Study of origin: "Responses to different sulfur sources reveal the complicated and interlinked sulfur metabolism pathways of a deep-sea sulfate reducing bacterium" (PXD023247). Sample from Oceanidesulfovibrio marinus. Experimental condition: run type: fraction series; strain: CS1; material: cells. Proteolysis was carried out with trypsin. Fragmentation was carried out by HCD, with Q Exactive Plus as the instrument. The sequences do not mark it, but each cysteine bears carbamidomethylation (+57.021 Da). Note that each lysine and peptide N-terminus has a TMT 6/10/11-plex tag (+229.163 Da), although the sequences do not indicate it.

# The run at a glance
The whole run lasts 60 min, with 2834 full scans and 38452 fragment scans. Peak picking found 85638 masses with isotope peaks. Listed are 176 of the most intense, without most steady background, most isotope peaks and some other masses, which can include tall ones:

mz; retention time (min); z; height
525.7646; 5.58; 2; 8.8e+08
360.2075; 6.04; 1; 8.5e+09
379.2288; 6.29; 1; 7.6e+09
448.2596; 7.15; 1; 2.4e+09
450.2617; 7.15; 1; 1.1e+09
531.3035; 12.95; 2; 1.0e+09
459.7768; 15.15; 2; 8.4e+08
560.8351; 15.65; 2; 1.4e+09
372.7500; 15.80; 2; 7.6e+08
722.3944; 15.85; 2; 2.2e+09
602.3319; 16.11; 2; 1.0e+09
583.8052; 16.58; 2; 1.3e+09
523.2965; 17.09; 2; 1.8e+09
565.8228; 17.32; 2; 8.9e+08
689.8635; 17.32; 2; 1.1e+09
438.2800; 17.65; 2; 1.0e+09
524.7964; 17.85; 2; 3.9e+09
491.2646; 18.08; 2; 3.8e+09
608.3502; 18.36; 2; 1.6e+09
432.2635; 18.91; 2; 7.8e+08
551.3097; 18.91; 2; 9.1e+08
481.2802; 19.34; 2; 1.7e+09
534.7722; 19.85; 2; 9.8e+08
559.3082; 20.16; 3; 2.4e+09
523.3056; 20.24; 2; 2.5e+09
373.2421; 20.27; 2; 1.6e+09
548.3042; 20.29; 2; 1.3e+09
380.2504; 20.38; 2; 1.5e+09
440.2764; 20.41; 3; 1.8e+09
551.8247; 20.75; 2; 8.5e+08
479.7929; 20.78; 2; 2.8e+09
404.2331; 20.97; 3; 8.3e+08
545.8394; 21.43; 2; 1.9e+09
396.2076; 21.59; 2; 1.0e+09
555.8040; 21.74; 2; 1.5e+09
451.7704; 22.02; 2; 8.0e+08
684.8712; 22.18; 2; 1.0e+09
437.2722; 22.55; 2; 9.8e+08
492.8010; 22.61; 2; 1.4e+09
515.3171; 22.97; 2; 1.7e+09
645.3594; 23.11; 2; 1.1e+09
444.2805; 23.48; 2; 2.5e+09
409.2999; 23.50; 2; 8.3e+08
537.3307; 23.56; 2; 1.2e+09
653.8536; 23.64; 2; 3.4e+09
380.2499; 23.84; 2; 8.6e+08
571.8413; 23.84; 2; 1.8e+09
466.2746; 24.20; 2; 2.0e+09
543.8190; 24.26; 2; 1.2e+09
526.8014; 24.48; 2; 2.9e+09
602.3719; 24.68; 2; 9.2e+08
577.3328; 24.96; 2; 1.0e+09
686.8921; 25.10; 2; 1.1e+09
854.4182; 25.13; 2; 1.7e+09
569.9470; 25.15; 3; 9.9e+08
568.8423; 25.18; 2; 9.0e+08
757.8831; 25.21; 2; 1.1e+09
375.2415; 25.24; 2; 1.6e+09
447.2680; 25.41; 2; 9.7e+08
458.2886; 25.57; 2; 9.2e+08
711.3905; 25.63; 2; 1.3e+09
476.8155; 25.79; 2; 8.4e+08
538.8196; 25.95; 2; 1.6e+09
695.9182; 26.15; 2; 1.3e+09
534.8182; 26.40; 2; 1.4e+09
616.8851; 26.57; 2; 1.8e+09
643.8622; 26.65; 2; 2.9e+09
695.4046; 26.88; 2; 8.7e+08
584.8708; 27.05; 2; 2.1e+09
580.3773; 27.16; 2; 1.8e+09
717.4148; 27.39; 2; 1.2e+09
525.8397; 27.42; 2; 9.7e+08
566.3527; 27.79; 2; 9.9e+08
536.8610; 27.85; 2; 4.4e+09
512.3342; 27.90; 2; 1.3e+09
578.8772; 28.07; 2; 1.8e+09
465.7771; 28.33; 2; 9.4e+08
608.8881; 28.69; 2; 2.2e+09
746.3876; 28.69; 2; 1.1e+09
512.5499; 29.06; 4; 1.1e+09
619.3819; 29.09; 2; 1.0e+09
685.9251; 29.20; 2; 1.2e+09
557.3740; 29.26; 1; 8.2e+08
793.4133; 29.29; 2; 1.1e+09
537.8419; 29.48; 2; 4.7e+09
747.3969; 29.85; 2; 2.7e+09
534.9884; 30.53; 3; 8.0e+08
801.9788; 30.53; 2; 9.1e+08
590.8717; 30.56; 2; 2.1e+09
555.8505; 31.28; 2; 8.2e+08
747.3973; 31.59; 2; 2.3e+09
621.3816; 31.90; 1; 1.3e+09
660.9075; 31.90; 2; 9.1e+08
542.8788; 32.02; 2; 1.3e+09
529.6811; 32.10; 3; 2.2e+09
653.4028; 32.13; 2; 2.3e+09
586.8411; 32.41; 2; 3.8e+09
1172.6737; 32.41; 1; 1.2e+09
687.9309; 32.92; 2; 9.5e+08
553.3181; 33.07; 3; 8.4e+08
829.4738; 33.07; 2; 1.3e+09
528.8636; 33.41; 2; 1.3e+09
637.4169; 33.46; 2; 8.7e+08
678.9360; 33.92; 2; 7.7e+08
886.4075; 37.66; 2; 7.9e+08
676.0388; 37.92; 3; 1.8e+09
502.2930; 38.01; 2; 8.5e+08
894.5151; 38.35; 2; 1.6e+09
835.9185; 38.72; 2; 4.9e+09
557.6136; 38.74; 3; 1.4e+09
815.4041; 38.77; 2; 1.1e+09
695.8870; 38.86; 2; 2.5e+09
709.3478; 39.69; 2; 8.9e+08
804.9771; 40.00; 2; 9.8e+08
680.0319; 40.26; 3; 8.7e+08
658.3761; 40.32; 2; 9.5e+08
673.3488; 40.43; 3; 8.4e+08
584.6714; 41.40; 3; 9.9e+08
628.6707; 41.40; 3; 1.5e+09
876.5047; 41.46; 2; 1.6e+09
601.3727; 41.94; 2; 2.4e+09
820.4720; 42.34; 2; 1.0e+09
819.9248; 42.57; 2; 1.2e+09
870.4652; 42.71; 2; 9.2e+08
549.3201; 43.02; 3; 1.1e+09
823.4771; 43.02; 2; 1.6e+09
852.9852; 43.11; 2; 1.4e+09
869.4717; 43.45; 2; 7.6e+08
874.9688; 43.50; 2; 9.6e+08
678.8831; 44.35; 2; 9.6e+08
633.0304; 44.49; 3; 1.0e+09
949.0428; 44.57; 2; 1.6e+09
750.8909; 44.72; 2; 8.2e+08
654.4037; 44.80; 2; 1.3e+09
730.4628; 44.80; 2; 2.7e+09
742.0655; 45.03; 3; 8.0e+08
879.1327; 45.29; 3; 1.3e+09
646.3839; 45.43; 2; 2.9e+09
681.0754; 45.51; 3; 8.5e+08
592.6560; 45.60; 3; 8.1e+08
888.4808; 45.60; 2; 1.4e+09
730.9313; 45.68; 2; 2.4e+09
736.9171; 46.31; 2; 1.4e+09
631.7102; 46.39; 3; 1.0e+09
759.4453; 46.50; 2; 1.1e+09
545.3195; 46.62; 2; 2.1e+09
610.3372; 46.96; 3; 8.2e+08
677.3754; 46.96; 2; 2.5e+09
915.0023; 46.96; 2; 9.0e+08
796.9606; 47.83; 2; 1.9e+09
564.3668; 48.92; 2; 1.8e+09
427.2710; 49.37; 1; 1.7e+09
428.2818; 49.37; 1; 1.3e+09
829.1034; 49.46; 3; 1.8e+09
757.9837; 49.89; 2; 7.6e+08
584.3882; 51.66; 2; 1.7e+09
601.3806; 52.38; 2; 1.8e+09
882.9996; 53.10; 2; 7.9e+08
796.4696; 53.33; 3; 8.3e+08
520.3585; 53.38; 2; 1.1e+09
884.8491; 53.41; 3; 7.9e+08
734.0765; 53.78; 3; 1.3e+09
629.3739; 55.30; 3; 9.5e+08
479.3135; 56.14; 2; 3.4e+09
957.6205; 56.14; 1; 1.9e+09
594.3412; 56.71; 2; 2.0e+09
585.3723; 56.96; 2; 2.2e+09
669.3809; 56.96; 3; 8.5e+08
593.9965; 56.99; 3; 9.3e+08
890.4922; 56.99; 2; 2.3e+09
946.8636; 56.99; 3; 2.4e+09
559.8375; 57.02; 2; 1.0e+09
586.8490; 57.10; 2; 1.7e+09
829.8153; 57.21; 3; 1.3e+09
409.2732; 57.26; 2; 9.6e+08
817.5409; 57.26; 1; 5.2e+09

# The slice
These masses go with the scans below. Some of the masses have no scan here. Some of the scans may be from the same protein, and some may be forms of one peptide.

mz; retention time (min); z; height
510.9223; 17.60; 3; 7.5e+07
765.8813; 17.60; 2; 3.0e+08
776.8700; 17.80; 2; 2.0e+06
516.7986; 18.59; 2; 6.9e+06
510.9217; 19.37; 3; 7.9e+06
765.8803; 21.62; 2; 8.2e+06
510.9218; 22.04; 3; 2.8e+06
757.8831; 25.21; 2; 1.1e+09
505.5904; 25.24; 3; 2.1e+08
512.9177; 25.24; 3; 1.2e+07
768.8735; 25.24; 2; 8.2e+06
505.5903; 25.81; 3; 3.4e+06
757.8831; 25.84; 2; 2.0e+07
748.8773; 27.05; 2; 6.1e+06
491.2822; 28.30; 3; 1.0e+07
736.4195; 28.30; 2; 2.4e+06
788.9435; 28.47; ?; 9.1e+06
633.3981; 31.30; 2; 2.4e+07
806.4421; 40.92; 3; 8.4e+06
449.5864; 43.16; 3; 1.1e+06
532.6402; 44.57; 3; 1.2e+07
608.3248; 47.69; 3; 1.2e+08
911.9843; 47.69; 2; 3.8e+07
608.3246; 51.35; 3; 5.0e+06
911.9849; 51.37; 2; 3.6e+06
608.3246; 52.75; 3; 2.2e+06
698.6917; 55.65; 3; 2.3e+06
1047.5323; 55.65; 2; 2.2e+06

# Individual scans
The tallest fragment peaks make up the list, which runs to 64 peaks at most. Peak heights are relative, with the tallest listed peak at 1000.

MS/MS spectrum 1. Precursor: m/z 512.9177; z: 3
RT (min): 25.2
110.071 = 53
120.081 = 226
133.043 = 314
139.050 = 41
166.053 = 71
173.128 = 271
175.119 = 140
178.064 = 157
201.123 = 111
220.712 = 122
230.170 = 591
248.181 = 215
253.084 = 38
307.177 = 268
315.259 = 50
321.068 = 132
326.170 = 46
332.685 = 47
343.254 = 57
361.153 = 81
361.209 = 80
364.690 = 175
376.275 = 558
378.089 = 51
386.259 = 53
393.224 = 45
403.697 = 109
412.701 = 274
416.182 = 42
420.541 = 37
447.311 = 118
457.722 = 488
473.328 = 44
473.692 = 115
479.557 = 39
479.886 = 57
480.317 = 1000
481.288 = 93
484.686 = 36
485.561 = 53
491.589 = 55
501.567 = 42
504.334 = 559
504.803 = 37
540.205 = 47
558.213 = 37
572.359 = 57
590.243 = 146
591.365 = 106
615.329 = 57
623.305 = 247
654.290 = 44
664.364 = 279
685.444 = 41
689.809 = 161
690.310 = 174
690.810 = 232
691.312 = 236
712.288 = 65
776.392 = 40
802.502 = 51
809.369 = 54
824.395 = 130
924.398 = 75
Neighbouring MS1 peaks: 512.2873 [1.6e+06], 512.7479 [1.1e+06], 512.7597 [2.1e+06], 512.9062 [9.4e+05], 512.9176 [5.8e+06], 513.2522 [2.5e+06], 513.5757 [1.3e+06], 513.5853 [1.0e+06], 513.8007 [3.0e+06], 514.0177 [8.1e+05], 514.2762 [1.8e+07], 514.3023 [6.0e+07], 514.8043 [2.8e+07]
Best hit: MFDGEDSQK, carrying a sodium ion in place of a proton (+21.982 Da) at an undetermined site - 90%
Protein: Glycine betaine/L-proline ABC transporter substrate-binding protein ProX (proX, A0A6P1ZF96)
Annotation: 376.28 y1, 504.33 y2, 591.37 y3, 364.69 y4++, 457.72 y6++, 361.21 b1, 623.31 b3, 809.37 b5, 120.08 imm(F), 230.17 whole tag

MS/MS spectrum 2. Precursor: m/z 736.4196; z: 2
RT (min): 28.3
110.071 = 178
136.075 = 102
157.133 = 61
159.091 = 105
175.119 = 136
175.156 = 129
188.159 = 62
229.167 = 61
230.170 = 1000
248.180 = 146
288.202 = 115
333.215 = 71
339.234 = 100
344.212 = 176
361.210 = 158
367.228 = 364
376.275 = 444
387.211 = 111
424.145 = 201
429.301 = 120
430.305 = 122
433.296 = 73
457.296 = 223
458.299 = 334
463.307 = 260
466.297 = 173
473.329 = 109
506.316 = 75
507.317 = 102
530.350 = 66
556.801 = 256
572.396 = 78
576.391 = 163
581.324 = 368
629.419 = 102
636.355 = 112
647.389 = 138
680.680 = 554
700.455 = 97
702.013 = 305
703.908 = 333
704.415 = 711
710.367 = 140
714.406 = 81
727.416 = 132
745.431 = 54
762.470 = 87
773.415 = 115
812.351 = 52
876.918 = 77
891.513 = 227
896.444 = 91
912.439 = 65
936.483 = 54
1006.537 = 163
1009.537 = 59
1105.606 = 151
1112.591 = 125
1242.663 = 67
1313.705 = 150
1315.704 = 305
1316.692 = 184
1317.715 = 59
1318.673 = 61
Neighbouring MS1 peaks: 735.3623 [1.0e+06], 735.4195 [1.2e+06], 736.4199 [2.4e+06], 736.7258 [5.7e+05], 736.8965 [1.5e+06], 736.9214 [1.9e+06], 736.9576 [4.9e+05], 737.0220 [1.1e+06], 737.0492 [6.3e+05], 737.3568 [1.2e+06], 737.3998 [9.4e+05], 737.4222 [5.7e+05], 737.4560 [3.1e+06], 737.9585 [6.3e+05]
Best hit: HVDEWISK - 99%
Protein: Glycine betaine/L-proline ABC transporter substrate-binding protein ProX (proX, A0A6P1ZF96)
Annotation: 376.28 y1, 463.31 y2, 576.39 y3, 762.47 y4, 891.51 y5, 1006.54 y6, 1105.61 y7, 367.23 b1, 466.30 b2, 581.32 b3, 710.37 b4, 896.44 b5, 1009.54 b6, 339.23 a1, 727.42 prec-H2O++, 110.07 imm(H), 159.09 imm(W), 230.17 whole tag

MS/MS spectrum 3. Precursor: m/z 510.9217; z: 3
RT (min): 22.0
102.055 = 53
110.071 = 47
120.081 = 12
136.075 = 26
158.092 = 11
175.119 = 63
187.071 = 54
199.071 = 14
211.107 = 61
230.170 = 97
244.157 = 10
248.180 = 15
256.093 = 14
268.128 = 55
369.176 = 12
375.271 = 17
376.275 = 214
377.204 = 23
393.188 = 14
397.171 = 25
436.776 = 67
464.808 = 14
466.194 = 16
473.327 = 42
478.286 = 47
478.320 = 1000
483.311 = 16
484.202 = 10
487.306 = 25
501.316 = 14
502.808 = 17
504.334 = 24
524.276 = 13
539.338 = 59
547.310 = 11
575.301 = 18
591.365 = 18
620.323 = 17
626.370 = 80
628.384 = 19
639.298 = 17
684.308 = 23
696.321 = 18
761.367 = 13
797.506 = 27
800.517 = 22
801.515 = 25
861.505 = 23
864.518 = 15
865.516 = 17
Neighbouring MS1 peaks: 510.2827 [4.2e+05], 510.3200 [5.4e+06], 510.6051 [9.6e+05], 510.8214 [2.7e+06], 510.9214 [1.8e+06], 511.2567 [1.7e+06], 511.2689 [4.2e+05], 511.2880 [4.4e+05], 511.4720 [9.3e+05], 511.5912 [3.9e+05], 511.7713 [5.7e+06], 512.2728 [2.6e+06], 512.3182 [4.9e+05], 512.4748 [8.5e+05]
Against scan 1, this peptide measures about 5.99 Da lighter. Recurring here: that scan's y1, y2 and y3.
Best hit: M(ox)FDGEDSQK - 90%
Protein: Glycine betaine/L-proline ABC transporter substrate-binding protein ProX (proX, A0A6P1ZF96)
Annotation: 376.28 y1, 504.33 y2, 591.37 y3, 377.20 b1, 524.28 b2, 639.30 b3, 696.32 b4, 487.31 y2-NH3, 244.16 y2-NH3++, 575.30 b3-CH4SO, 761.37 b5-CH4SO, 102.06 imm(E), 120.08 imm(F), 230.17 whole tag

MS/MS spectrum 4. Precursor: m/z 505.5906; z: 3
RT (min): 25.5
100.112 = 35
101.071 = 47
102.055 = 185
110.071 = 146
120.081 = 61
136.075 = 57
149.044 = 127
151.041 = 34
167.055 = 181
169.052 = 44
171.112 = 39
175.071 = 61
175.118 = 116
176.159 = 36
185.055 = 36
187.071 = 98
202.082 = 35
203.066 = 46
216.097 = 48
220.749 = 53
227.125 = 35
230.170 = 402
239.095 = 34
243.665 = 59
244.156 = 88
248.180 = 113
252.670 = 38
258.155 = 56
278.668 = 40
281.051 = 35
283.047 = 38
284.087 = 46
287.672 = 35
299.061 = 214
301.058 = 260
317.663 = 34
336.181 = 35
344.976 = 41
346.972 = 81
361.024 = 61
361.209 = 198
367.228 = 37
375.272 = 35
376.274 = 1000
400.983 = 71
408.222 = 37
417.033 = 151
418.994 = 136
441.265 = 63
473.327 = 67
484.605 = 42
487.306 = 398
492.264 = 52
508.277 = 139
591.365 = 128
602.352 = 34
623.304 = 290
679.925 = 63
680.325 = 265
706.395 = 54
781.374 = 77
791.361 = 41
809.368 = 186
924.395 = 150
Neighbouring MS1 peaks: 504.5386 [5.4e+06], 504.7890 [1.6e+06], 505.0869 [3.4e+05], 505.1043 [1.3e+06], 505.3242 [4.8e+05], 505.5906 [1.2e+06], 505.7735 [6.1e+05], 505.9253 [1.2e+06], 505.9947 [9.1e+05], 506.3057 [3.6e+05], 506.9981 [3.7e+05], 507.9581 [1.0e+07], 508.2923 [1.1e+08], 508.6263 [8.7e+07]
Relative to scan 3, the neutral mass is about 15.99 Da lighter. Shared peaks include scan 3's y1 and y3. Shifted by that mass: that scan's b1 to 361.21, b2 to 508.28, b3 to 623.30, b4 to 680.33.
Best hit: MFDGEDSQK - 99%
Protein: Glycine betaine/L-proline ABC transporter substrate-binding protein ProX (proX, A0A6P1ZF96)
Annotation: 376.27 y1, 252.67 y2++, 591.37 y3, 706.40 y4, 361.21 b1, 508.28 b2, 623.30 b3, 680.33 b4, 809.37 b5, 924.40 b6, 487.31 y2-NH3, 244.16 y2-NH3++, 287.67 y3-NH3++, 791.36 b5-H2O, 781.37 a5, 175.07 internal-DS-CO, 185.06 internal-DS-H2O, 187.07 internal-GE, 203.07 internal-DS, 216.10 internal-SQ, 101.07 imm(Q), 102.06 imm(E), 120.08 imm(F), 230.17 whole tag

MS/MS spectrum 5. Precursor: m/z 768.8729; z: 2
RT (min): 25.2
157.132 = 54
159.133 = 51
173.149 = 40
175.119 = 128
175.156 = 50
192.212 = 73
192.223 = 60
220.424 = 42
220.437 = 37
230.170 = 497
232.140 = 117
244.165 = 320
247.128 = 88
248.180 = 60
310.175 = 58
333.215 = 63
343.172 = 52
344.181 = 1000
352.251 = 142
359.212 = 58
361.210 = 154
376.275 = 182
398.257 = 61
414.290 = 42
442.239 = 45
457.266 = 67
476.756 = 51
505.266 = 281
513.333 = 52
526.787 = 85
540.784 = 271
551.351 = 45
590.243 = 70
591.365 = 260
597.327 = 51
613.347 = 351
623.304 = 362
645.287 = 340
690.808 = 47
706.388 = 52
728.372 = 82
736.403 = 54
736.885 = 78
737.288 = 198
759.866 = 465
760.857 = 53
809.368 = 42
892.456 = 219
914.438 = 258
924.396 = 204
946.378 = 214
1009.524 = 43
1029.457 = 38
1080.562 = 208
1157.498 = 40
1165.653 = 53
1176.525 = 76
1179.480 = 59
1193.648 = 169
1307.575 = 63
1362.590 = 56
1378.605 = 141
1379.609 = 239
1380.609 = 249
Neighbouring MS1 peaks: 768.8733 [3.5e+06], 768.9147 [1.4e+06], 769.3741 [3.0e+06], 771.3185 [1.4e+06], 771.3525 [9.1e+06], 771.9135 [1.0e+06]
Same neutral mass as scan 1, at another charge and at about the same time. Recurring here: that scan's b1, b3, b5, y1 and y3.
Best hit: MFDGEDSQK, carrying a sodium ion in place of a proton (+21.982 Da) at an undetermined site - 90%
Protein: Glycine betaine/L-proline ABC transporter substrate-binding protein ProX (proX, A0A6P1ZF96)
Annotation: 376.28 y1, 591.37 y3, 728.37 y4, 914.44 y6, 1029.46 y7, 1176.53 y8, 361.21 b1, 623.30 b3, 809.37 b5, 946.38 b6, 333.22 a1, 759.87 prec-H2O++, 230.17 whole tag

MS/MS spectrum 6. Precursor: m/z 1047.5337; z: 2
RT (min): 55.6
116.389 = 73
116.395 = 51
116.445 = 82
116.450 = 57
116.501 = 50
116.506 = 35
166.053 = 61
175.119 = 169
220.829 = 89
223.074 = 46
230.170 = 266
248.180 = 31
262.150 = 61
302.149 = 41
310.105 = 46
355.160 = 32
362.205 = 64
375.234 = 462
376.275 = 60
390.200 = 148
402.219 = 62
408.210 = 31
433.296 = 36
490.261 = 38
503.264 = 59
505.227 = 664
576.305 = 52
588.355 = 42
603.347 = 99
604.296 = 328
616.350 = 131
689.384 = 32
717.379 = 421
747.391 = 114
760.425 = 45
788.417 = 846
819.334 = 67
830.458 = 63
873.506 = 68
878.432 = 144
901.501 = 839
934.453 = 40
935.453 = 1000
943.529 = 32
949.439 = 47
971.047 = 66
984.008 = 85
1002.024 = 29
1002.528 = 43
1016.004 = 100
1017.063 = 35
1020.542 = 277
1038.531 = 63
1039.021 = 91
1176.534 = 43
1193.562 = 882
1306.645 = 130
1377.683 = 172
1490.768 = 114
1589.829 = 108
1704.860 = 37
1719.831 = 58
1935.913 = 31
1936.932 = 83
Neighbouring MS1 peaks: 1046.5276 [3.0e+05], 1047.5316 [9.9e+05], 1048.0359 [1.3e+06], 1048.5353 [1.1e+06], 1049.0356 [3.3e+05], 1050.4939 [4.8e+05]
Best hit: CDVLAIPFGCELDLSR - 99%
Protein: UspA domain-containing protein (E8L03_05915, A0ABX6ND23)
Annotation: 175.12 y1, 262.15 y2, 375.23 y3, 490.26 y4, 603.35 y5, 949.44 y8, 1193.56 y10, 1306.65 y11, 1377.68 y12, 1490.77 y13, 1589.83 y14, 1704.86 y15, 390.20 b1, 505.23 b2, 604.30 b3, 717.38 b4, 788.42 b5, 901.50 b6, 1719.83 b13, 1176.53 y10-NH3, 362.21 a1, 576.31 a3, 689.38 a4, 760.43 a5, 873.51 a6, 1038.53 prec-H2O++, 1039.02 prec-NH3++, 302.15 internal-PFG, 230.17 whole tag

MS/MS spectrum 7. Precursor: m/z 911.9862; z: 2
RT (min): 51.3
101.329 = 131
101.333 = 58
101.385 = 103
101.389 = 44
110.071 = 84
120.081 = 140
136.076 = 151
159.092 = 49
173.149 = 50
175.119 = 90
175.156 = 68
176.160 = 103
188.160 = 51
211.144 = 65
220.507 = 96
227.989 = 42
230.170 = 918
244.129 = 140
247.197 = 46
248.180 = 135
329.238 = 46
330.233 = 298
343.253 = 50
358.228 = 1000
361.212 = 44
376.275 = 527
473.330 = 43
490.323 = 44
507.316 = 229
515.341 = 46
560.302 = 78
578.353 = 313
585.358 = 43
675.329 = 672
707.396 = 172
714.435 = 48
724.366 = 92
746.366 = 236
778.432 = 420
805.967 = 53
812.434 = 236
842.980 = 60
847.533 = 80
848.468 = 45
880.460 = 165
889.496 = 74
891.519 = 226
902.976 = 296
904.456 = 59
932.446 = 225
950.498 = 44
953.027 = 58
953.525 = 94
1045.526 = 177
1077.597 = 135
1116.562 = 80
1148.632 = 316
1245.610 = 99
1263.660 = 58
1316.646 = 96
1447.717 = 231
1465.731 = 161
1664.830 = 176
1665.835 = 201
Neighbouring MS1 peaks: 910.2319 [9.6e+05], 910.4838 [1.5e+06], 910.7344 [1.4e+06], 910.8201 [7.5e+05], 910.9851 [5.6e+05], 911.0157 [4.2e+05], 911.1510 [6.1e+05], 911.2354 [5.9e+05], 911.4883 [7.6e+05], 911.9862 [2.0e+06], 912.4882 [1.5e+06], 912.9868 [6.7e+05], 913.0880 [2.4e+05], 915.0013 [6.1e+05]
Best hit: QW(ox)DAWIAEAMK - 90%
Protein: Glycine betaine/L-proline ABC transporter substrate-binding protein ProX (proX, A0A6P1ZF96)
Annotation: 376.28 y1, 507.32 y2, 578.35 y3, 707.40 y4, 778.43 y5, 891.52 y6, 1077.60 y7, 1148.63 y8, 1263.66 y9, 1465.73 y10, 358.23 b1, 560.30 b2, 675.33 b3, 746.37 b4, 932.45 b5, 1045.53 b6, 1116.56 b7, 1245.61 b8, 1316.65 b9, 1447.72 y10-H2O, 724.37 y10-H2O++, 330.23 a1, 904.46 a5, 902.98 prec-H2O++, 159.09 imm(W), 230.17 whole tag

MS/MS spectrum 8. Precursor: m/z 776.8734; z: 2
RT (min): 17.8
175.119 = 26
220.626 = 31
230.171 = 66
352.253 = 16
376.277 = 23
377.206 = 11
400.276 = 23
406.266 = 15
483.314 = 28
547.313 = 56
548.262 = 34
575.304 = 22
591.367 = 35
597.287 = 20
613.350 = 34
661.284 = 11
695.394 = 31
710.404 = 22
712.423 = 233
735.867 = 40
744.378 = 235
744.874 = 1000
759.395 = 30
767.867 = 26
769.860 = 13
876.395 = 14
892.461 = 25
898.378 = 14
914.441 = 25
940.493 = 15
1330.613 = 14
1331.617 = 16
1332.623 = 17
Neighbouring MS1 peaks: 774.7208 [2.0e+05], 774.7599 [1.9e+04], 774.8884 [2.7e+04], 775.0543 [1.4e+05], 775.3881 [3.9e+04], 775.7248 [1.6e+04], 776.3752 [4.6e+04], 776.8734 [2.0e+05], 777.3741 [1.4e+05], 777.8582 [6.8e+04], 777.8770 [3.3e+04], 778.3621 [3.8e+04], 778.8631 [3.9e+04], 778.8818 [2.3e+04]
Best hit: M(ox)FDGEDSQK, carrying a sodium ion in place of a proton (+21.982 Da) at an undetermined site - 40%
Protein: Glycine betaine/L-proline ABC transporter substrate-binding protein ProX (proX, A0A6P1ZF96), if the peptide is right
Annotation: 376.28 y1, 591.37 y3, 892.46 y6, 377.21 b1, 661.28 b3, 597.29 b3-CH4SO, 898.38 b6-CH4SO, 744.87 prec-CH4SO++, 767.87 prec-H2O++, 230.17 whole tag

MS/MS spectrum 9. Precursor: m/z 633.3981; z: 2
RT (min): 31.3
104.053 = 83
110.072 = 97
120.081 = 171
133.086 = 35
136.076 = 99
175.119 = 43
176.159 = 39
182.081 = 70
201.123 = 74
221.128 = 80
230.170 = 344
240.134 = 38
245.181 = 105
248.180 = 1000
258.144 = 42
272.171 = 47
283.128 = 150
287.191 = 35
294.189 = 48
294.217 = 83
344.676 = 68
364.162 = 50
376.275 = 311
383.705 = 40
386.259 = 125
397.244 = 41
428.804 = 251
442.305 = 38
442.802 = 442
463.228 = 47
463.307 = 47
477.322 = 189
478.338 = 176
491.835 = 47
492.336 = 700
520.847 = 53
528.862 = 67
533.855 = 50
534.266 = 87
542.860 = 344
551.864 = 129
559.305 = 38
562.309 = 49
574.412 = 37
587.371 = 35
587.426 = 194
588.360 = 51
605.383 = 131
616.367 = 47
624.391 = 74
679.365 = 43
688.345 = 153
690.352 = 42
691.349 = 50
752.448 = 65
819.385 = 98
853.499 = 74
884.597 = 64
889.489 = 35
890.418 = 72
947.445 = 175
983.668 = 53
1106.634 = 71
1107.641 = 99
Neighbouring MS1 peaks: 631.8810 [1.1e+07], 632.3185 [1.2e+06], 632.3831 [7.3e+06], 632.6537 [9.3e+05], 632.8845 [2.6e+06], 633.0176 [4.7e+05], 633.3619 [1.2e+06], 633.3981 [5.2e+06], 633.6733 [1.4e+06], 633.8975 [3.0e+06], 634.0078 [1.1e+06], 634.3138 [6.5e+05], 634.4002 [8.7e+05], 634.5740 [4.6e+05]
Best hit: KPSIVTY - 70%
Protein: Glycosyl transferase family 1 (DQK91_05455, A0A6P1ZLA4), if the peptide is right
Annotation: 182.08 y1, 283.13 y2, 679.37 y6, 587.43 b1, 884.60 b4, 442.80 b4++, 983.67 b5, 492.34 b5++, 542.86 b6++, 533.86 b6-H2O++, 624.39 prec-H2O++, 397.24 internal-PSIV, 136.08 imm(Y), 230.17 whole tag

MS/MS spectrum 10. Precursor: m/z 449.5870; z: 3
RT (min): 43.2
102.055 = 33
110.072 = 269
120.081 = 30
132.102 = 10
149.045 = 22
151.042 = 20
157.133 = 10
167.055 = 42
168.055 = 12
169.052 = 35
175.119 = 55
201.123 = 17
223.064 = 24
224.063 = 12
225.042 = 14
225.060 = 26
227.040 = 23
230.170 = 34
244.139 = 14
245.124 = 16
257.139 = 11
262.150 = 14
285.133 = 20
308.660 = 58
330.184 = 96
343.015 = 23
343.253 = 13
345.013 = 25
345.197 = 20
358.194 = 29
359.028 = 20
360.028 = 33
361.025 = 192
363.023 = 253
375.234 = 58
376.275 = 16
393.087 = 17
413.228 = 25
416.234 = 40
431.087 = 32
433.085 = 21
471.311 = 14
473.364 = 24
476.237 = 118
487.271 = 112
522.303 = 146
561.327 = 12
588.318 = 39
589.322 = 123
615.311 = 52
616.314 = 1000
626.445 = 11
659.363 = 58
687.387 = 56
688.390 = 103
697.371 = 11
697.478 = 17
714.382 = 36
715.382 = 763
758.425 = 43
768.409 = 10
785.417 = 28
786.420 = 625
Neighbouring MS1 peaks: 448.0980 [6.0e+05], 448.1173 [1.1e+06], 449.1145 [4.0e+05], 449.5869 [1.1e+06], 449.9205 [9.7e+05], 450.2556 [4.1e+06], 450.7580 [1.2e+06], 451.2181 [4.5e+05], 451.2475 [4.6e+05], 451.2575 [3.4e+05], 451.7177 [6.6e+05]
Best hit: MDLVHFISR - 99%
Protein: Glycosyl transferase family 1 (DQK91_05455, A0A6P1ZLA4)
Annotation: 175.12 y1, 262.15 y2, 375.23 y3, 522.30 y4, 659.36 y5, 330.18 y5++, 758.43 y6, 476.24 b2, 589.32 b3, 688.39 b4, 413.23 b5++, 244.14 y2-H2O, 245.12 y2-NH3, 561.33 a3, 110.07 imm(H), 120.08 imm(F), 230.17 whole tag

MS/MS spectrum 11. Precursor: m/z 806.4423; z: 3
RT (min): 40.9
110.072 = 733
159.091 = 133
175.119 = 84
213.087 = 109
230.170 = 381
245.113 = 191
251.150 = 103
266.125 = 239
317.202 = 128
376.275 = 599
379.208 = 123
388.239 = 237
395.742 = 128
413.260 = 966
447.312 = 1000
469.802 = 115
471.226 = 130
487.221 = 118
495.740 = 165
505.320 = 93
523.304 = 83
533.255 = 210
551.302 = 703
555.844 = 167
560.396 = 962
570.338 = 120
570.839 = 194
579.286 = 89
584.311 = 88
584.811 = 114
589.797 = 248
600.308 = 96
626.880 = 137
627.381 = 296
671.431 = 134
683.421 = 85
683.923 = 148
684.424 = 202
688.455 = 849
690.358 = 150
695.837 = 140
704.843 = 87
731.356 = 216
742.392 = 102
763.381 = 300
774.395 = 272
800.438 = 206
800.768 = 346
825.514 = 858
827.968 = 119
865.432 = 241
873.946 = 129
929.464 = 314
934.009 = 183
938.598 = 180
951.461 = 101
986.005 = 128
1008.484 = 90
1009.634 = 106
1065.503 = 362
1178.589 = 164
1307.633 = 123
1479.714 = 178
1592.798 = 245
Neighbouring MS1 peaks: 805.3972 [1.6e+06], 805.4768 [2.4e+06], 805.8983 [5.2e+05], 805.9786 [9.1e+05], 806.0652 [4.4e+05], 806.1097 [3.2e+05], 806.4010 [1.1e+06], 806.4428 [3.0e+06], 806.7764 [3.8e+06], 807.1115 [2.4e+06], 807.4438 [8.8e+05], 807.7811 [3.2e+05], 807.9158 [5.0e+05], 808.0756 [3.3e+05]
Best hit: SAYPDSTGGIETAIHQIAK - 99%
Protein: Glycosyl transferase family 1 (DQK91_05455, A0A6P1ZLA4)
Annotation: 376.28 y1, 447.31 y2, 560.40 y3, 688.46 y4, 825.51 y5, 413.26 y5++, 938.60 y6, 469.80 y6++, 1009.63 y7, 505.32 y7++, 555.84 y8++, 827.97 y14++, 934.01 y16++, 317.20 b1, 388.24 b2, 551.30 b3, 763.38 b5, 951.46 b7, 1008.48 b8, 1065.50 b9, 1178.59 b10, 1307.63 b11, 1479.71 b13, 1592.80 b14, 865.43 b15++, 929.46 b16++, 986.01 b17++, 671.43 y4-NH3, 523.30 a3, 800.44 prec-H2O+++, 800.77 prec-NH3+++, 213.09 internal-PD, 251.15 internal-IH, 266.13 internal-HQ, 379.21 internal-IHQ, 110.07 imm(H), 230.17 whole tag

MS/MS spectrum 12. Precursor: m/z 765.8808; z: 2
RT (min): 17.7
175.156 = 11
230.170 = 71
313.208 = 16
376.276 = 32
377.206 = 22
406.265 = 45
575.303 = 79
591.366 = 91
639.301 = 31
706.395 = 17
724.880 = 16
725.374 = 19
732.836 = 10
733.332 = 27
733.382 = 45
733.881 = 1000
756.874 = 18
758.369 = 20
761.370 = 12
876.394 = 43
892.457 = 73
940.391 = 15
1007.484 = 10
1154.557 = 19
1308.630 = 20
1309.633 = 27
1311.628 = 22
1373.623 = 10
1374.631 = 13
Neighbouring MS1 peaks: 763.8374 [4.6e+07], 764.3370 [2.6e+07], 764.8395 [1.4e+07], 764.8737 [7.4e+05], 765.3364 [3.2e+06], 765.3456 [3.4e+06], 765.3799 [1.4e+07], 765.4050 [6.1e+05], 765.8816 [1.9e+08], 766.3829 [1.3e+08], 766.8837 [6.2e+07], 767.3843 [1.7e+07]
Same neutral mass as scan 3, at another charge, but 4 min earlier. The peaks in common include that scan's b1, b3, y1 and y3.
Best hit: M(ox)FDGEDSQK - 99%
Protein: Glycine betaine/L-proline ABC transporter substrate-binding protein ProX (proX, A0A6P1ZF96)
Annotation: 376.28 y1, 591.37 y3, 706.40 y4, 892.46 y6, 1007.48 y7, 1154.56 y8, 377.21 b1, 639.30 b3, 940.39 b6, 575.30 b3-CH4SO, 761.37 b5-CH4SO, 876.39 b6-CH4SO, 733.88 prec-CH4SO++, 756.87 prec-H2O++, 230.17 whole tag

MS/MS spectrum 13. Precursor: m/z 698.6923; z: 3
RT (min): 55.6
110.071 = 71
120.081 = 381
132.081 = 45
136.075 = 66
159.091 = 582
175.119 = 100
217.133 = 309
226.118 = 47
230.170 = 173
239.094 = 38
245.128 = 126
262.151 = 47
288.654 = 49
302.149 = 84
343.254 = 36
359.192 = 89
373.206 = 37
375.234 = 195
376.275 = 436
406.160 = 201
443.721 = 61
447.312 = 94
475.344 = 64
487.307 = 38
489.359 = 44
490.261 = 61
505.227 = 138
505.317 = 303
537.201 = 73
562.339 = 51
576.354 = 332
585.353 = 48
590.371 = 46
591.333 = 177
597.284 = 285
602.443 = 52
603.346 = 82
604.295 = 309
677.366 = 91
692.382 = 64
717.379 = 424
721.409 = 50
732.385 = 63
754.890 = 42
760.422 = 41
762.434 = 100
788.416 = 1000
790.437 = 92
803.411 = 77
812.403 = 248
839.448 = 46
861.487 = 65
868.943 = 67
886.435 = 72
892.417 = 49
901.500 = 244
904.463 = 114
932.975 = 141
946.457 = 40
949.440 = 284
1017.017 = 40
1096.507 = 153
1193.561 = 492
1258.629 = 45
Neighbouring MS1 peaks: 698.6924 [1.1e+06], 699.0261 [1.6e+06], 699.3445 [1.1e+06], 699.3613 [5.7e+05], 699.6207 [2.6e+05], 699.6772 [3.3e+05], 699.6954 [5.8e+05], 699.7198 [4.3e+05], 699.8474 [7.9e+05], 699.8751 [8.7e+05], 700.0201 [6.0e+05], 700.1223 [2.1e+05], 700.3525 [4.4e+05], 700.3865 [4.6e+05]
The same neutral mass as scan 6, in a different charge state and at about the same time. The peaks in common include that scan's b6, y1, y2, y3, y4, y5, y8 and y10.
Best hit: CDVLAIPFGCELDLSR - 99%
Protein: UspA domain-containing protein (E8L03_05915, A0ABX6ND23)
Annotation: 175.12 y1, 262.15 y2, 375.23 y3, 490.26 y4, 603.35 y5, 732.39 y6, 892.42 y7, 949.44 y8, 1096.51 y9, 1193.56 y10, 597.28 y10++, 505.23 b2, 604.30 b3, 717.38 b4, 788.42 b5, 901.50 b6, 760.42 a5, 217.13 internal-PF-CO, 245.13 internal-PF, 302.15 internal-PFG, 120.08 imm(F), 230.17 whole tag
Another precursor seems to contribute: FVDPDTPWAHLDIAGPAWAEK [z=4] - 376.28 y1, 505.32 y2, 576.35 y3, 591.33 b3, 762.43 y4, 803.41 b5, 904.46 b6, 1258.63 b9

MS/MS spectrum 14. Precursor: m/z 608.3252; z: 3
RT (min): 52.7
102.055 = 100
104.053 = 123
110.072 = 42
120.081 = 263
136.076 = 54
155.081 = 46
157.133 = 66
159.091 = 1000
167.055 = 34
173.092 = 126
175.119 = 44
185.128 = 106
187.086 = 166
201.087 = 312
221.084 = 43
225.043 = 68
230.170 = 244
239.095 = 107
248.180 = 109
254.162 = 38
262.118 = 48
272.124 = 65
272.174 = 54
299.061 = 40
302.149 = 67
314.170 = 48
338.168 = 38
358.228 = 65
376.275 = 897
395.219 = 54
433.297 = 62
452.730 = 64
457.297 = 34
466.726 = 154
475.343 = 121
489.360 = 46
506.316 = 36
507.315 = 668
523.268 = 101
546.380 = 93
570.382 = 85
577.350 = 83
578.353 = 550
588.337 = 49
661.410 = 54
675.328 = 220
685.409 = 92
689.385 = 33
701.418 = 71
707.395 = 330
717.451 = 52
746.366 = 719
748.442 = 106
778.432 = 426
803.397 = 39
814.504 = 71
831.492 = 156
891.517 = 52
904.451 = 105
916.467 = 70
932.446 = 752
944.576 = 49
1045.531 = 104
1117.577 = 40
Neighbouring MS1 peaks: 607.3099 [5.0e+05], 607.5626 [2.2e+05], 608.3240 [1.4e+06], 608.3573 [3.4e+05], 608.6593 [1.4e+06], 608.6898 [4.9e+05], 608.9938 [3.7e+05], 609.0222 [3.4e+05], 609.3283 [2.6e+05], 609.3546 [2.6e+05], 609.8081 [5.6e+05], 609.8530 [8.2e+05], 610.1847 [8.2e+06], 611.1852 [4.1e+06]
Same neutral mass as scan 7, at another charge. Recurring here: that scan's b5, b6, y1, y2, y3, y4, y5 and y6.
Best hit: QW(ox)DAWIAEAMK - 75%
Protein: Glycine betaine/L-proline ABC transporter substrate-binding protein ProX (proX, A0A6P1ZF96), if the peptide is right
Annotation: 376.28 y1, 507.32 y2, 254.16 y2++, 578.35 y3, 707.40 y4, 778.43 y5, 891.52 y6, 358.23 b1, 675.33 b3, 746.37 b4, 932.45 b5, 1045.53 b6, 689.39 y4-H2O, 904.45 a5, 157.13 internal-IA-CO, 173.09 internal-AE-CO, 185.13 internal-IA, 201.09 internal-AE, 272.12 internal-AEA, 314.17 internal-IAE, 102.06 imm(E), 104.05 imm(M), 159.09 imm(W), 230.17 whole tag

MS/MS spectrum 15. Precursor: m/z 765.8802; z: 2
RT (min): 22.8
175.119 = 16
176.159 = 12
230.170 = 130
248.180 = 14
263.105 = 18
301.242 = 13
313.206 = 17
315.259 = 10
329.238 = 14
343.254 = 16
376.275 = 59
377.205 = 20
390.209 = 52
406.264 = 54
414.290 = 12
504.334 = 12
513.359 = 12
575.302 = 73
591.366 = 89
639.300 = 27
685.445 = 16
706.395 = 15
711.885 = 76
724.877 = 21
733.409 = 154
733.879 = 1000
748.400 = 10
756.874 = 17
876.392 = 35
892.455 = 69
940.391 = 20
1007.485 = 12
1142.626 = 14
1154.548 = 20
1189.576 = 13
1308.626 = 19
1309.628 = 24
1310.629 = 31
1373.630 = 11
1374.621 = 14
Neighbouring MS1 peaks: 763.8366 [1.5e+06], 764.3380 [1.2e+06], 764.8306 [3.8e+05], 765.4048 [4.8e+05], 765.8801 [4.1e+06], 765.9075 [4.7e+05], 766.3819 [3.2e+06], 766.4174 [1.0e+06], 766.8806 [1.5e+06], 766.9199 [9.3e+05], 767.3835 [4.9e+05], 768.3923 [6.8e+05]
Same precursor as scan 12, but 5 min later. Shared peaks include scan 12's b3, b6, y1, y3, y4, y6, y7 and y8.
Best hit: M(ox)FDGEDSQK - 99%
Protein: Glycine betaine/L-proline ABC transporter substrate-binding protein ProX (proX, A0A6P1ZF96)
Annotation: 376.28 y1, 504.33 y2, 591.37 y3, 706.40 y4, 892.46 y6, 1007.49 y7, 1154.55 y8, 377.21 b1, 639.30 b3, 940.39 b6, 575.30 b3-CH4SO, 876.39 b6-CH4SO, 733.88 prec-CH4SO++, 756.87 prec-H2O++, 230.17 whole tag

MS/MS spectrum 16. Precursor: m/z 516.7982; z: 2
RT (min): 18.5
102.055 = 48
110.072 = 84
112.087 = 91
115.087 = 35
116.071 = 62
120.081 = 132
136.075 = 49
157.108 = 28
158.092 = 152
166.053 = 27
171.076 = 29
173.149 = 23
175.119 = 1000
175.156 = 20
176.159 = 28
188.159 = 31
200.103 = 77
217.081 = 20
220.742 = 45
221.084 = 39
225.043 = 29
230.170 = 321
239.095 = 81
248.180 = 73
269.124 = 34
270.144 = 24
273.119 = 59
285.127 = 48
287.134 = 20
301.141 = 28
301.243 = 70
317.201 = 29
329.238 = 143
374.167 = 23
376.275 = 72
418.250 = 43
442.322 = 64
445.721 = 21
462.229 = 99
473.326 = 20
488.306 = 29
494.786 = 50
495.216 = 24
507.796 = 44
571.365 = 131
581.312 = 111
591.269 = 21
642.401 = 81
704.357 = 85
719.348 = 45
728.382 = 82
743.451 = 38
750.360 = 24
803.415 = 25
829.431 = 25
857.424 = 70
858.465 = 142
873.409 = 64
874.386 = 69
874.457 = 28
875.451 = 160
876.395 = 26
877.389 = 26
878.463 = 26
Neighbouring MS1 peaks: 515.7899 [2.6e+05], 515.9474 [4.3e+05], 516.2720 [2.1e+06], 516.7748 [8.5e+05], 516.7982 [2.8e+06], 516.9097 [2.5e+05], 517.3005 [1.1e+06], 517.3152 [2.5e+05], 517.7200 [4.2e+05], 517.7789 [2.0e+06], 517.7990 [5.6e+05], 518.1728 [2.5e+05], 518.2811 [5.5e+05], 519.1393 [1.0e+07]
Best hit: VLEATDR - 99%
Protein: UspA domain-containing protein (E8L03_05915, A0ABX6ND23)
Annotation: 175.12 y1, 462.23 y4, 591.27 y5, 704.36 y6, 329.24 b1, 442.32 b2, 571.37 b3, 642.40 b4, 743.45 b5, 157.11 y1-H2O, 158.09 y1-NH3, 273.12 y2-NH3, 374.17 y3-NH3, 287.13 y5-H2O++, 301.24 a1, 507.80 prec-H2O++, 217.08 internal-TD, 102.06 imm(E), 112.09 imm(R-NH3), 230.17 whole tag

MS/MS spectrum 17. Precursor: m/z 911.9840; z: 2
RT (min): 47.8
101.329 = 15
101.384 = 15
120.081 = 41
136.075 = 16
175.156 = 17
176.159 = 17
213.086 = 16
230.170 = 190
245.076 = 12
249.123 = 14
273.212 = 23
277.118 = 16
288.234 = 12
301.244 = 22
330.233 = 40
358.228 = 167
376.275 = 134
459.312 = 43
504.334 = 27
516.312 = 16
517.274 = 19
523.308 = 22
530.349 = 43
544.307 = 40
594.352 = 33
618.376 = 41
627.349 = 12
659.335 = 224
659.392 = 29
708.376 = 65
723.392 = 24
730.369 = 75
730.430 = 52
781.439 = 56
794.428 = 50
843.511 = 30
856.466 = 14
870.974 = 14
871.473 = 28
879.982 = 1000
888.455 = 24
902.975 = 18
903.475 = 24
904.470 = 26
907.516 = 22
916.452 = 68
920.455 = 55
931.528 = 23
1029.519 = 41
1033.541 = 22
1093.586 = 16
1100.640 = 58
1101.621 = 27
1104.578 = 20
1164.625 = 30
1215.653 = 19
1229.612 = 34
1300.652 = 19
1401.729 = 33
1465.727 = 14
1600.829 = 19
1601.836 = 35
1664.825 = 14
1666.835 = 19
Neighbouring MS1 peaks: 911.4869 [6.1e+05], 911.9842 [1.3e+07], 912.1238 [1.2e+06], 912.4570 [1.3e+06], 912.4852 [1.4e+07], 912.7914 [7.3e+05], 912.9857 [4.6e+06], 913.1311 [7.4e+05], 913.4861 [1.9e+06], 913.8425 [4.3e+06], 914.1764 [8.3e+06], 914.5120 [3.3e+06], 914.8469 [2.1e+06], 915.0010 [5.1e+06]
Same precursor as scan 7, but 4 min earlier. A modification may sit on another residue here, which would move the fragments between the two sites. Recurring here: that scan's b1, y1 and y10.
Best hit: QWDAWIAEAM(ox)K - 99%
Protein: Glycine betaine/L-proline ABC transporter substrate-binding protein ProX (proX, A0A6P1ZF96)
Annotation: 376.28 y1, 523.31 y2, 594.35 y3, 723.39 y4, 794.43 y5, 907.52 y6, 1093.59 y7, 1164.63 y8, 1465.73 y10, 358.23 b1, 544.31 b2, 659.34 b3, 730.37 b4, 916.45 b5, 1029.52 b6, 1229.61 b8, 1300.65 b9, 459.31 y2-CH4SO, 530.35 y3-CH4SO, 659.39 y4-CH4SO, 730.43 y5-CH4SO, 843.51 y6-CH4SO, 1215.65 y9-CH4SO, 1401.73 y10-CH4SO, 330.23 a1, 516.31 a2, 888.46 a5, 879.98 prec-CH4SO++, 902.98 prec-H2O++, 903.48 prec-NH3++, 230.17 whole tag

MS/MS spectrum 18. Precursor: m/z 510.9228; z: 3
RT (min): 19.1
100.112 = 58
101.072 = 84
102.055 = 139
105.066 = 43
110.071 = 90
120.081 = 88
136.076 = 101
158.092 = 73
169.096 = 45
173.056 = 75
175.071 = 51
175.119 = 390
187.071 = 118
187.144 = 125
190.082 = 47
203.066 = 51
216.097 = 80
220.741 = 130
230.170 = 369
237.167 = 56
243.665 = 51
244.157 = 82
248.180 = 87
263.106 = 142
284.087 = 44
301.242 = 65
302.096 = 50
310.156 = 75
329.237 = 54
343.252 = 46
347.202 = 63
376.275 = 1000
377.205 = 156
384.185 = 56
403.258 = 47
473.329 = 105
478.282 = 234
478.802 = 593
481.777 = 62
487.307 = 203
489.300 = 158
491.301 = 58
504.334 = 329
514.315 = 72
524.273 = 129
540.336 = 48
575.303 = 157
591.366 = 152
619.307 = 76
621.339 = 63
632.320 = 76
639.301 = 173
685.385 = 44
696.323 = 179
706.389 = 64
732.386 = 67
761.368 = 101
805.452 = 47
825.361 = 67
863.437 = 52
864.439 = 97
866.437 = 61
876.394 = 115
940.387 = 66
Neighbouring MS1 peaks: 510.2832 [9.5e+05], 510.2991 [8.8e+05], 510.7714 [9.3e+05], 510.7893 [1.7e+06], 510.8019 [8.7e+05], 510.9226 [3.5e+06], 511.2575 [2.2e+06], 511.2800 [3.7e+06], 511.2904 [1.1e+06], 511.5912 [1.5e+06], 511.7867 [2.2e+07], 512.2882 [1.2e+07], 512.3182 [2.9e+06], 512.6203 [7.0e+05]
Same neutral mass as scan 12, in a different charge state. Recurring here: scan 12's b1, b3, b6, y1, y3 and y4.
Best hit: M(ox)FDGEDSQK - 99%
Protein: Glycine betaine/L-proline ABC transporter substrate-binding protein ProX (proX, A0A6P1ZF96)
Annotation: 376.28 y1, 504.33 y2, 591.37 y3, 706.39 y4, 377.21 b1, 524.27 b2, 639.30 b3, 696.32 b4, 825.36 b5, 940.39 b6, 487.31 y2-NH3, 244.16 y2-NH3++, 575.30 b3-CH4SO, 632.32 b4-CH4SO, 761.37 b5-CH4SO, 876.39 b6-CH4SO, 284.09 internal-DGE-H2O, 302.10 internal-DGE, 101.07 imm(Q), 102.06 imm(E), 120.08 imm(F), 230.17 whole tag

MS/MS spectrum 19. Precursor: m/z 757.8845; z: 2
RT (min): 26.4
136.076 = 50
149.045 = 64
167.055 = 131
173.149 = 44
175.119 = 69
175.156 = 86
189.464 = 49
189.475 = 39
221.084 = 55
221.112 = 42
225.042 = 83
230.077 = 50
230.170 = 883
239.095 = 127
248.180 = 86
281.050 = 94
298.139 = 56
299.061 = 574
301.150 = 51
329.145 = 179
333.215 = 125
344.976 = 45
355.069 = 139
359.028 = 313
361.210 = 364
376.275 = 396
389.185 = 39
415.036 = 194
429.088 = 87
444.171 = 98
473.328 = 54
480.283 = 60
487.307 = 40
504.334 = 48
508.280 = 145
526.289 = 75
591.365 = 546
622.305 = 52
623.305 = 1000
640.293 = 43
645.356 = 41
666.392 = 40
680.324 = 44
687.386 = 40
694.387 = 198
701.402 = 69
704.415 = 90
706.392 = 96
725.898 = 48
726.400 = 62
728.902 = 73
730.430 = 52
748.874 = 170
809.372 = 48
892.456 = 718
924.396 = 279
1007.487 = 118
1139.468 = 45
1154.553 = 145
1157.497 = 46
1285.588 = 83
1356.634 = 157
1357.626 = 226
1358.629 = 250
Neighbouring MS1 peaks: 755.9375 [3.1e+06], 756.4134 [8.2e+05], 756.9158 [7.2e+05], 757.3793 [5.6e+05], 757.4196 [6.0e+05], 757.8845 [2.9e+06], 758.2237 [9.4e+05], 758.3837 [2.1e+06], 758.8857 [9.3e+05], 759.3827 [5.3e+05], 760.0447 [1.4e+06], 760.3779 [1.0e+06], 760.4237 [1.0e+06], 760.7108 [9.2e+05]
The same neutral mass as scan 4, at another charge. Shared peaks include scan 4's b2, b3, b4, b5, b6, y1, y3 and y4.
Best hit: MFDGEDSQK - 99%
Protein: Glycine betaine/L-proline ABC transporter substrate-binding protein ProX (proX, A0A6P1ZF96)
Annotation: 376.28 y1, 504.33 y2, 591.37 y3, 706.39 y4, 892.46 y6, 1007.49 y7, 1154.55 y8, 361.21 b1, 508.28 b2, 623.31 b3, 680.32 b4, 809.37 b5, 924.40 b6, 487.31 y2-NH3, 333.22 a1, 480.28 a2, 748.87 prec-H2O++, 230.17 whole tag

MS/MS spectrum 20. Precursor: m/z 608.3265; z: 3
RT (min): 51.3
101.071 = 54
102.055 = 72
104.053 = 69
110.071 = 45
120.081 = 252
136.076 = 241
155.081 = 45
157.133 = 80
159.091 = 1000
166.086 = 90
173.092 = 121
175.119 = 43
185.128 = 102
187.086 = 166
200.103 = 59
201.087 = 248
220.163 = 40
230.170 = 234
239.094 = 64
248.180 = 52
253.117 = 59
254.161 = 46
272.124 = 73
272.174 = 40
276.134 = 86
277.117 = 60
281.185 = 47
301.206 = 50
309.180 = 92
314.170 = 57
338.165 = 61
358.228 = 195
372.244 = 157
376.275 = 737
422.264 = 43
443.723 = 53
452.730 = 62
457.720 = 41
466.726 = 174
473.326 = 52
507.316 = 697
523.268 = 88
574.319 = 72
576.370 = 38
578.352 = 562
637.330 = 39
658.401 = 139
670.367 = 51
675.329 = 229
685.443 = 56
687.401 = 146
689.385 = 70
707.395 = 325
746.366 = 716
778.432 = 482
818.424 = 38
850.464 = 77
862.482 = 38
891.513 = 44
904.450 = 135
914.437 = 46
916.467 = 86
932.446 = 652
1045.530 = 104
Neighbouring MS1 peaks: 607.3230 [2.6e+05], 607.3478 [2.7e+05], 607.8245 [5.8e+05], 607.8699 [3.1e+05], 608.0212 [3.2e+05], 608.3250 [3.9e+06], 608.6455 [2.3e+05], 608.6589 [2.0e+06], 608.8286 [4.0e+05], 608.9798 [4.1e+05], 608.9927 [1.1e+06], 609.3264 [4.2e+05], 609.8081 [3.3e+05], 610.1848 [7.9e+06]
Same neutral mass as scan 7, at another charge and at about the same time. Shared peaks include that scan's b5, b6, y1, y2, y3, y4, y5 and y6.
Best hit: QW(ox)DAWIAEAMK - 75%
Protein: Glycine betaine/L-proline ABC transporter substrate-binding protein ProX (proX, A0A6P1ZF96), if the peptide is right
Annotation: 376.28 y1, 507.32 y2, 254.16 y2++, 578.35 y3, 707.40 y4, 778.43 y5, 891.51 y6, 358.23 b1, 675.33 b3, 746.37 b4, 932.45 b5, 1045.53 b6, 689.39 y4-H2O, 914.44 b5-H2O, 904.45 a5, 157.13 internal-IA-CO, 173.09 internal-AE-CO, 185.13 internal-IA, 201.09 internal-AE, 272.12 internal-AEA, 314.17 internal-IAE, 101.07 imm(Q), 102.06 imm(E), 104.05 imm(M), 159.09 imm(W), 230.17 whole tag

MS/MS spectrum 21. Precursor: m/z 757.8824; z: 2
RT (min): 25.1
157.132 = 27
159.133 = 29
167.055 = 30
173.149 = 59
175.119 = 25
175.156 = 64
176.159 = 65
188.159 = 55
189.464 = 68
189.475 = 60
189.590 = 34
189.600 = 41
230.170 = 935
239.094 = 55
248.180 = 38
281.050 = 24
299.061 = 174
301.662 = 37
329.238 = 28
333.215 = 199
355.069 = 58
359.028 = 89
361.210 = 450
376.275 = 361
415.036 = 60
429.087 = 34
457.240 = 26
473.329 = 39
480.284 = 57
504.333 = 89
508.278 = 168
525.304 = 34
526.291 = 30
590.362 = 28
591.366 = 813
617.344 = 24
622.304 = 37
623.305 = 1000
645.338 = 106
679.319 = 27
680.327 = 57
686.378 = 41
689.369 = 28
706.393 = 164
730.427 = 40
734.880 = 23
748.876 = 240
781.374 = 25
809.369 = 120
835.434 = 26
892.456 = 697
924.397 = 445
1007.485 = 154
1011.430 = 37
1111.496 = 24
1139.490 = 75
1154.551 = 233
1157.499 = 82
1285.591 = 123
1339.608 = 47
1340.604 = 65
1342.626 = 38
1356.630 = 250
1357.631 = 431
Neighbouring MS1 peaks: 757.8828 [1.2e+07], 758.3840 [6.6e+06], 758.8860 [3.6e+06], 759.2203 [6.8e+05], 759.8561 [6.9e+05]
The same neutral mass as scan 4, in a different charge state and at about the same time. Recurring here: that scan's b2, b3, b4, b5, b6, y1, y3 and y4.
Best hit: MFDGEDSQK - 99%
Protein: Glycine betaine/L-proline ABC transporter substrate-binding protein ProX (proX, A0A6P1ZF96)
Annotation: 376.28 y1, 504.33 y2, 591.37 y3, 706.39 y4, 835.43 y5, 892.46 y6, 1007.49 y7, 1154.55 y8, 361.21 b1, 508.28 b2, 623.31 b3, 680.33 b4, 809.37 b5, 924.40 b6, 1011.43 b7, 1139.49 b8, 689.37 y4-NH3, 333.22 a1, 480.28 a2, 781.37 a5, 1111.50 a8, 748.88 prec-H2O++, 230.17 whole tag

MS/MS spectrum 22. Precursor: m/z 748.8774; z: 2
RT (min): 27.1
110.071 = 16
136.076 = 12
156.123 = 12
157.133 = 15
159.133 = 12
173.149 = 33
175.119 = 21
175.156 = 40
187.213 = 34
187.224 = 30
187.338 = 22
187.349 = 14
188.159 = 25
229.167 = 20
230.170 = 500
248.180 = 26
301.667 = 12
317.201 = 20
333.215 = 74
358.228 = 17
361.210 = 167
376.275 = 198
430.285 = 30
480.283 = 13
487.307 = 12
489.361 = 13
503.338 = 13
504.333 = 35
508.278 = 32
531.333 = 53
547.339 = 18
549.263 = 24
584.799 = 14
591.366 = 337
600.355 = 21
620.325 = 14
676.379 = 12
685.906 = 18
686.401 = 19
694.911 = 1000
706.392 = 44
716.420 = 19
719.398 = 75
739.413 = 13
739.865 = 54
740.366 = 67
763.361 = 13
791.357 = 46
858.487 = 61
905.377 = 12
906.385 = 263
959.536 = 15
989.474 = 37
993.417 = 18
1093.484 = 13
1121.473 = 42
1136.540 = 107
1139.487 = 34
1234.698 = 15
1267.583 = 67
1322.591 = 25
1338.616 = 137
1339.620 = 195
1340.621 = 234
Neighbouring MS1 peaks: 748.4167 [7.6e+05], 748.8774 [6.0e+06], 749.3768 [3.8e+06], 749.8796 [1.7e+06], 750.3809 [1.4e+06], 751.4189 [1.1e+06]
Relative to scan 4, the neutral mass is about 18.01 Da lighter. Recurring here: scan 4's b1, b2, y1, y3 and y4. Shifted by that mass: that scan's b5 to 791.36, b6 to 906.39.
Best hit: MFD(-h2o)GEDSQK - 55% / MFDGE(-h2o)DSQK - 30%
Protein: Glycine betaine/L-proline ABC transporter substrate-binding protein ProX (proX, A0A6P1ZF96)
Annotation, assuming the first: 376.28 y1, 504.33 y2, 591.37 y3, 706.39 y4, 989.47 y7, 1136.54 y8, 361.21 b1, 508.28 b2, 791.36 b5, 906.39 b6, 993.42 b7, 1121.47 b8, 487.31 y2-NH3, 333.22 a1, 480.28 a2, 763.36 a5, 1093.48 a8, 739.87 prec-H2O++, 740.37 prec-NH3++, 230.17 whole tag

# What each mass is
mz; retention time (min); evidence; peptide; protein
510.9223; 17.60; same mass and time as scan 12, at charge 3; M(ox)FDGEDSQK; proX
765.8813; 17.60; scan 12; M(ox)FDGEDSQK; proX
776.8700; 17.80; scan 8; M(ox)FDGEDSQK with a sodium ion in place of a proton (+21.982 Da) (unlocalised) (only a guess); proX, if the peptide is right
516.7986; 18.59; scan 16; VLEATDR; UspA domain-containing protein (A0ABX6ND23)
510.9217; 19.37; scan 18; M(ox)FDGEDSQK; proX
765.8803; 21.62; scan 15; M(ox)FDGEDSQK; proX
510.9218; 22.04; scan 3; M(ox)FDGEDSQK; proX
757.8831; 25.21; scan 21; MFDGEDSQK; proX
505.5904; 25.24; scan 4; MFDGEDSQK; proX
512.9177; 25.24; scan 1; MFDGEDSQK with a sodium ion in place of a proton (+21.982 Da); the site is not settled; proX
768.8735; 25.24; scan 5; MFDGEDSQK, carrying a sodium ion in place of a proton (+21.982 Da) at an undetermined site; proX
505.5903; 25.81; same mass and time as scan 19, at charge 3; MFDGEDSQK; proX
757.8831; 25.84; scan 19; MFDGEDSQK; proX
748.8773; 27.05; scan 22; MFD(-h2o)GEDSQK (site uncertain); proX
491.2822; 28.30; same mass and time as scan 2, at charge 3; HVDEWISK; proX
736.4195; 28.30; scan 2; HVDEWISK; proX
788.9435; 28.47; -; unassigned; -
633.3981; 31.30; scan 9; KPSIVTY (uncertain); Glycosyl transferase family 1 (A0A6P1ZLA4), if the peptide is right
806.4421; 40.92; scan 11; SAYPDSTGGIETAIHQIAK; Glycosyl transferase family 1 (A0A6P1ZLA4)
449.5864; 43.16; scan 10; MDLVHFISR; Glycosyl transferase family 1 (A0A6P1ZLA4)
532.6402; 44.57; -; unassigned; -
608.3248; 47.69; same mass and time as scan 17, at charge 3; QWDAWIAEAM(ox)K; proX
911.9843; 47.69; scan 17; QWDAWIAEAM(ox)K; proX
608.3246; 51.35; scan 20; QW(ox)DAWIAEAMK (uncertain); proX, if the peptide is right
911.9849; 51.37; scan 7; QW(ox)DAWIAEAMK; proX
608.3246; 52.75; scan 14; QW(ox)DAWIAEAMK (uncertain); proX, if the peptide is right
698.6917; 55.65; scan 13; CDVLAIPFGCELDLSR; UspA domain-containing protein (A0ABX6ND23)
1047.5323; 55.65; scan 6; CDVLAIPFGCELDLSR; UspA domain-containing protein (A0ABX6ND23)

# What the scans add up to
- Scans 1, 2, 3, 4, 5, 7, 12, 15, 17, 18, 19, 21 and 22: 3 peptides of Glycine betaine/L-proline ABC transporter substrate-binding protein ProX (proX, A0A6P1ZF96). These scans cover residues 306-314, 319-326 and 330-340 of its 343 residues. Scans 8, 14 and 20 may belong here too.
- Scans 6, 13 and 16: 2 peptides of UspA domain-containing protein (E8L03_05915, A0ABX6ND23). These scans cover residues 154-169 and 292-298 of its 305 residues.
- Scans 10 and 11: 2 peptides of Glycosyl transferase family 1 (DQK91_05455, A0A6P1ZLA4). These scans cover residues 9-27 and 97-105 of its 368 residues. Scan 9 may belong here too.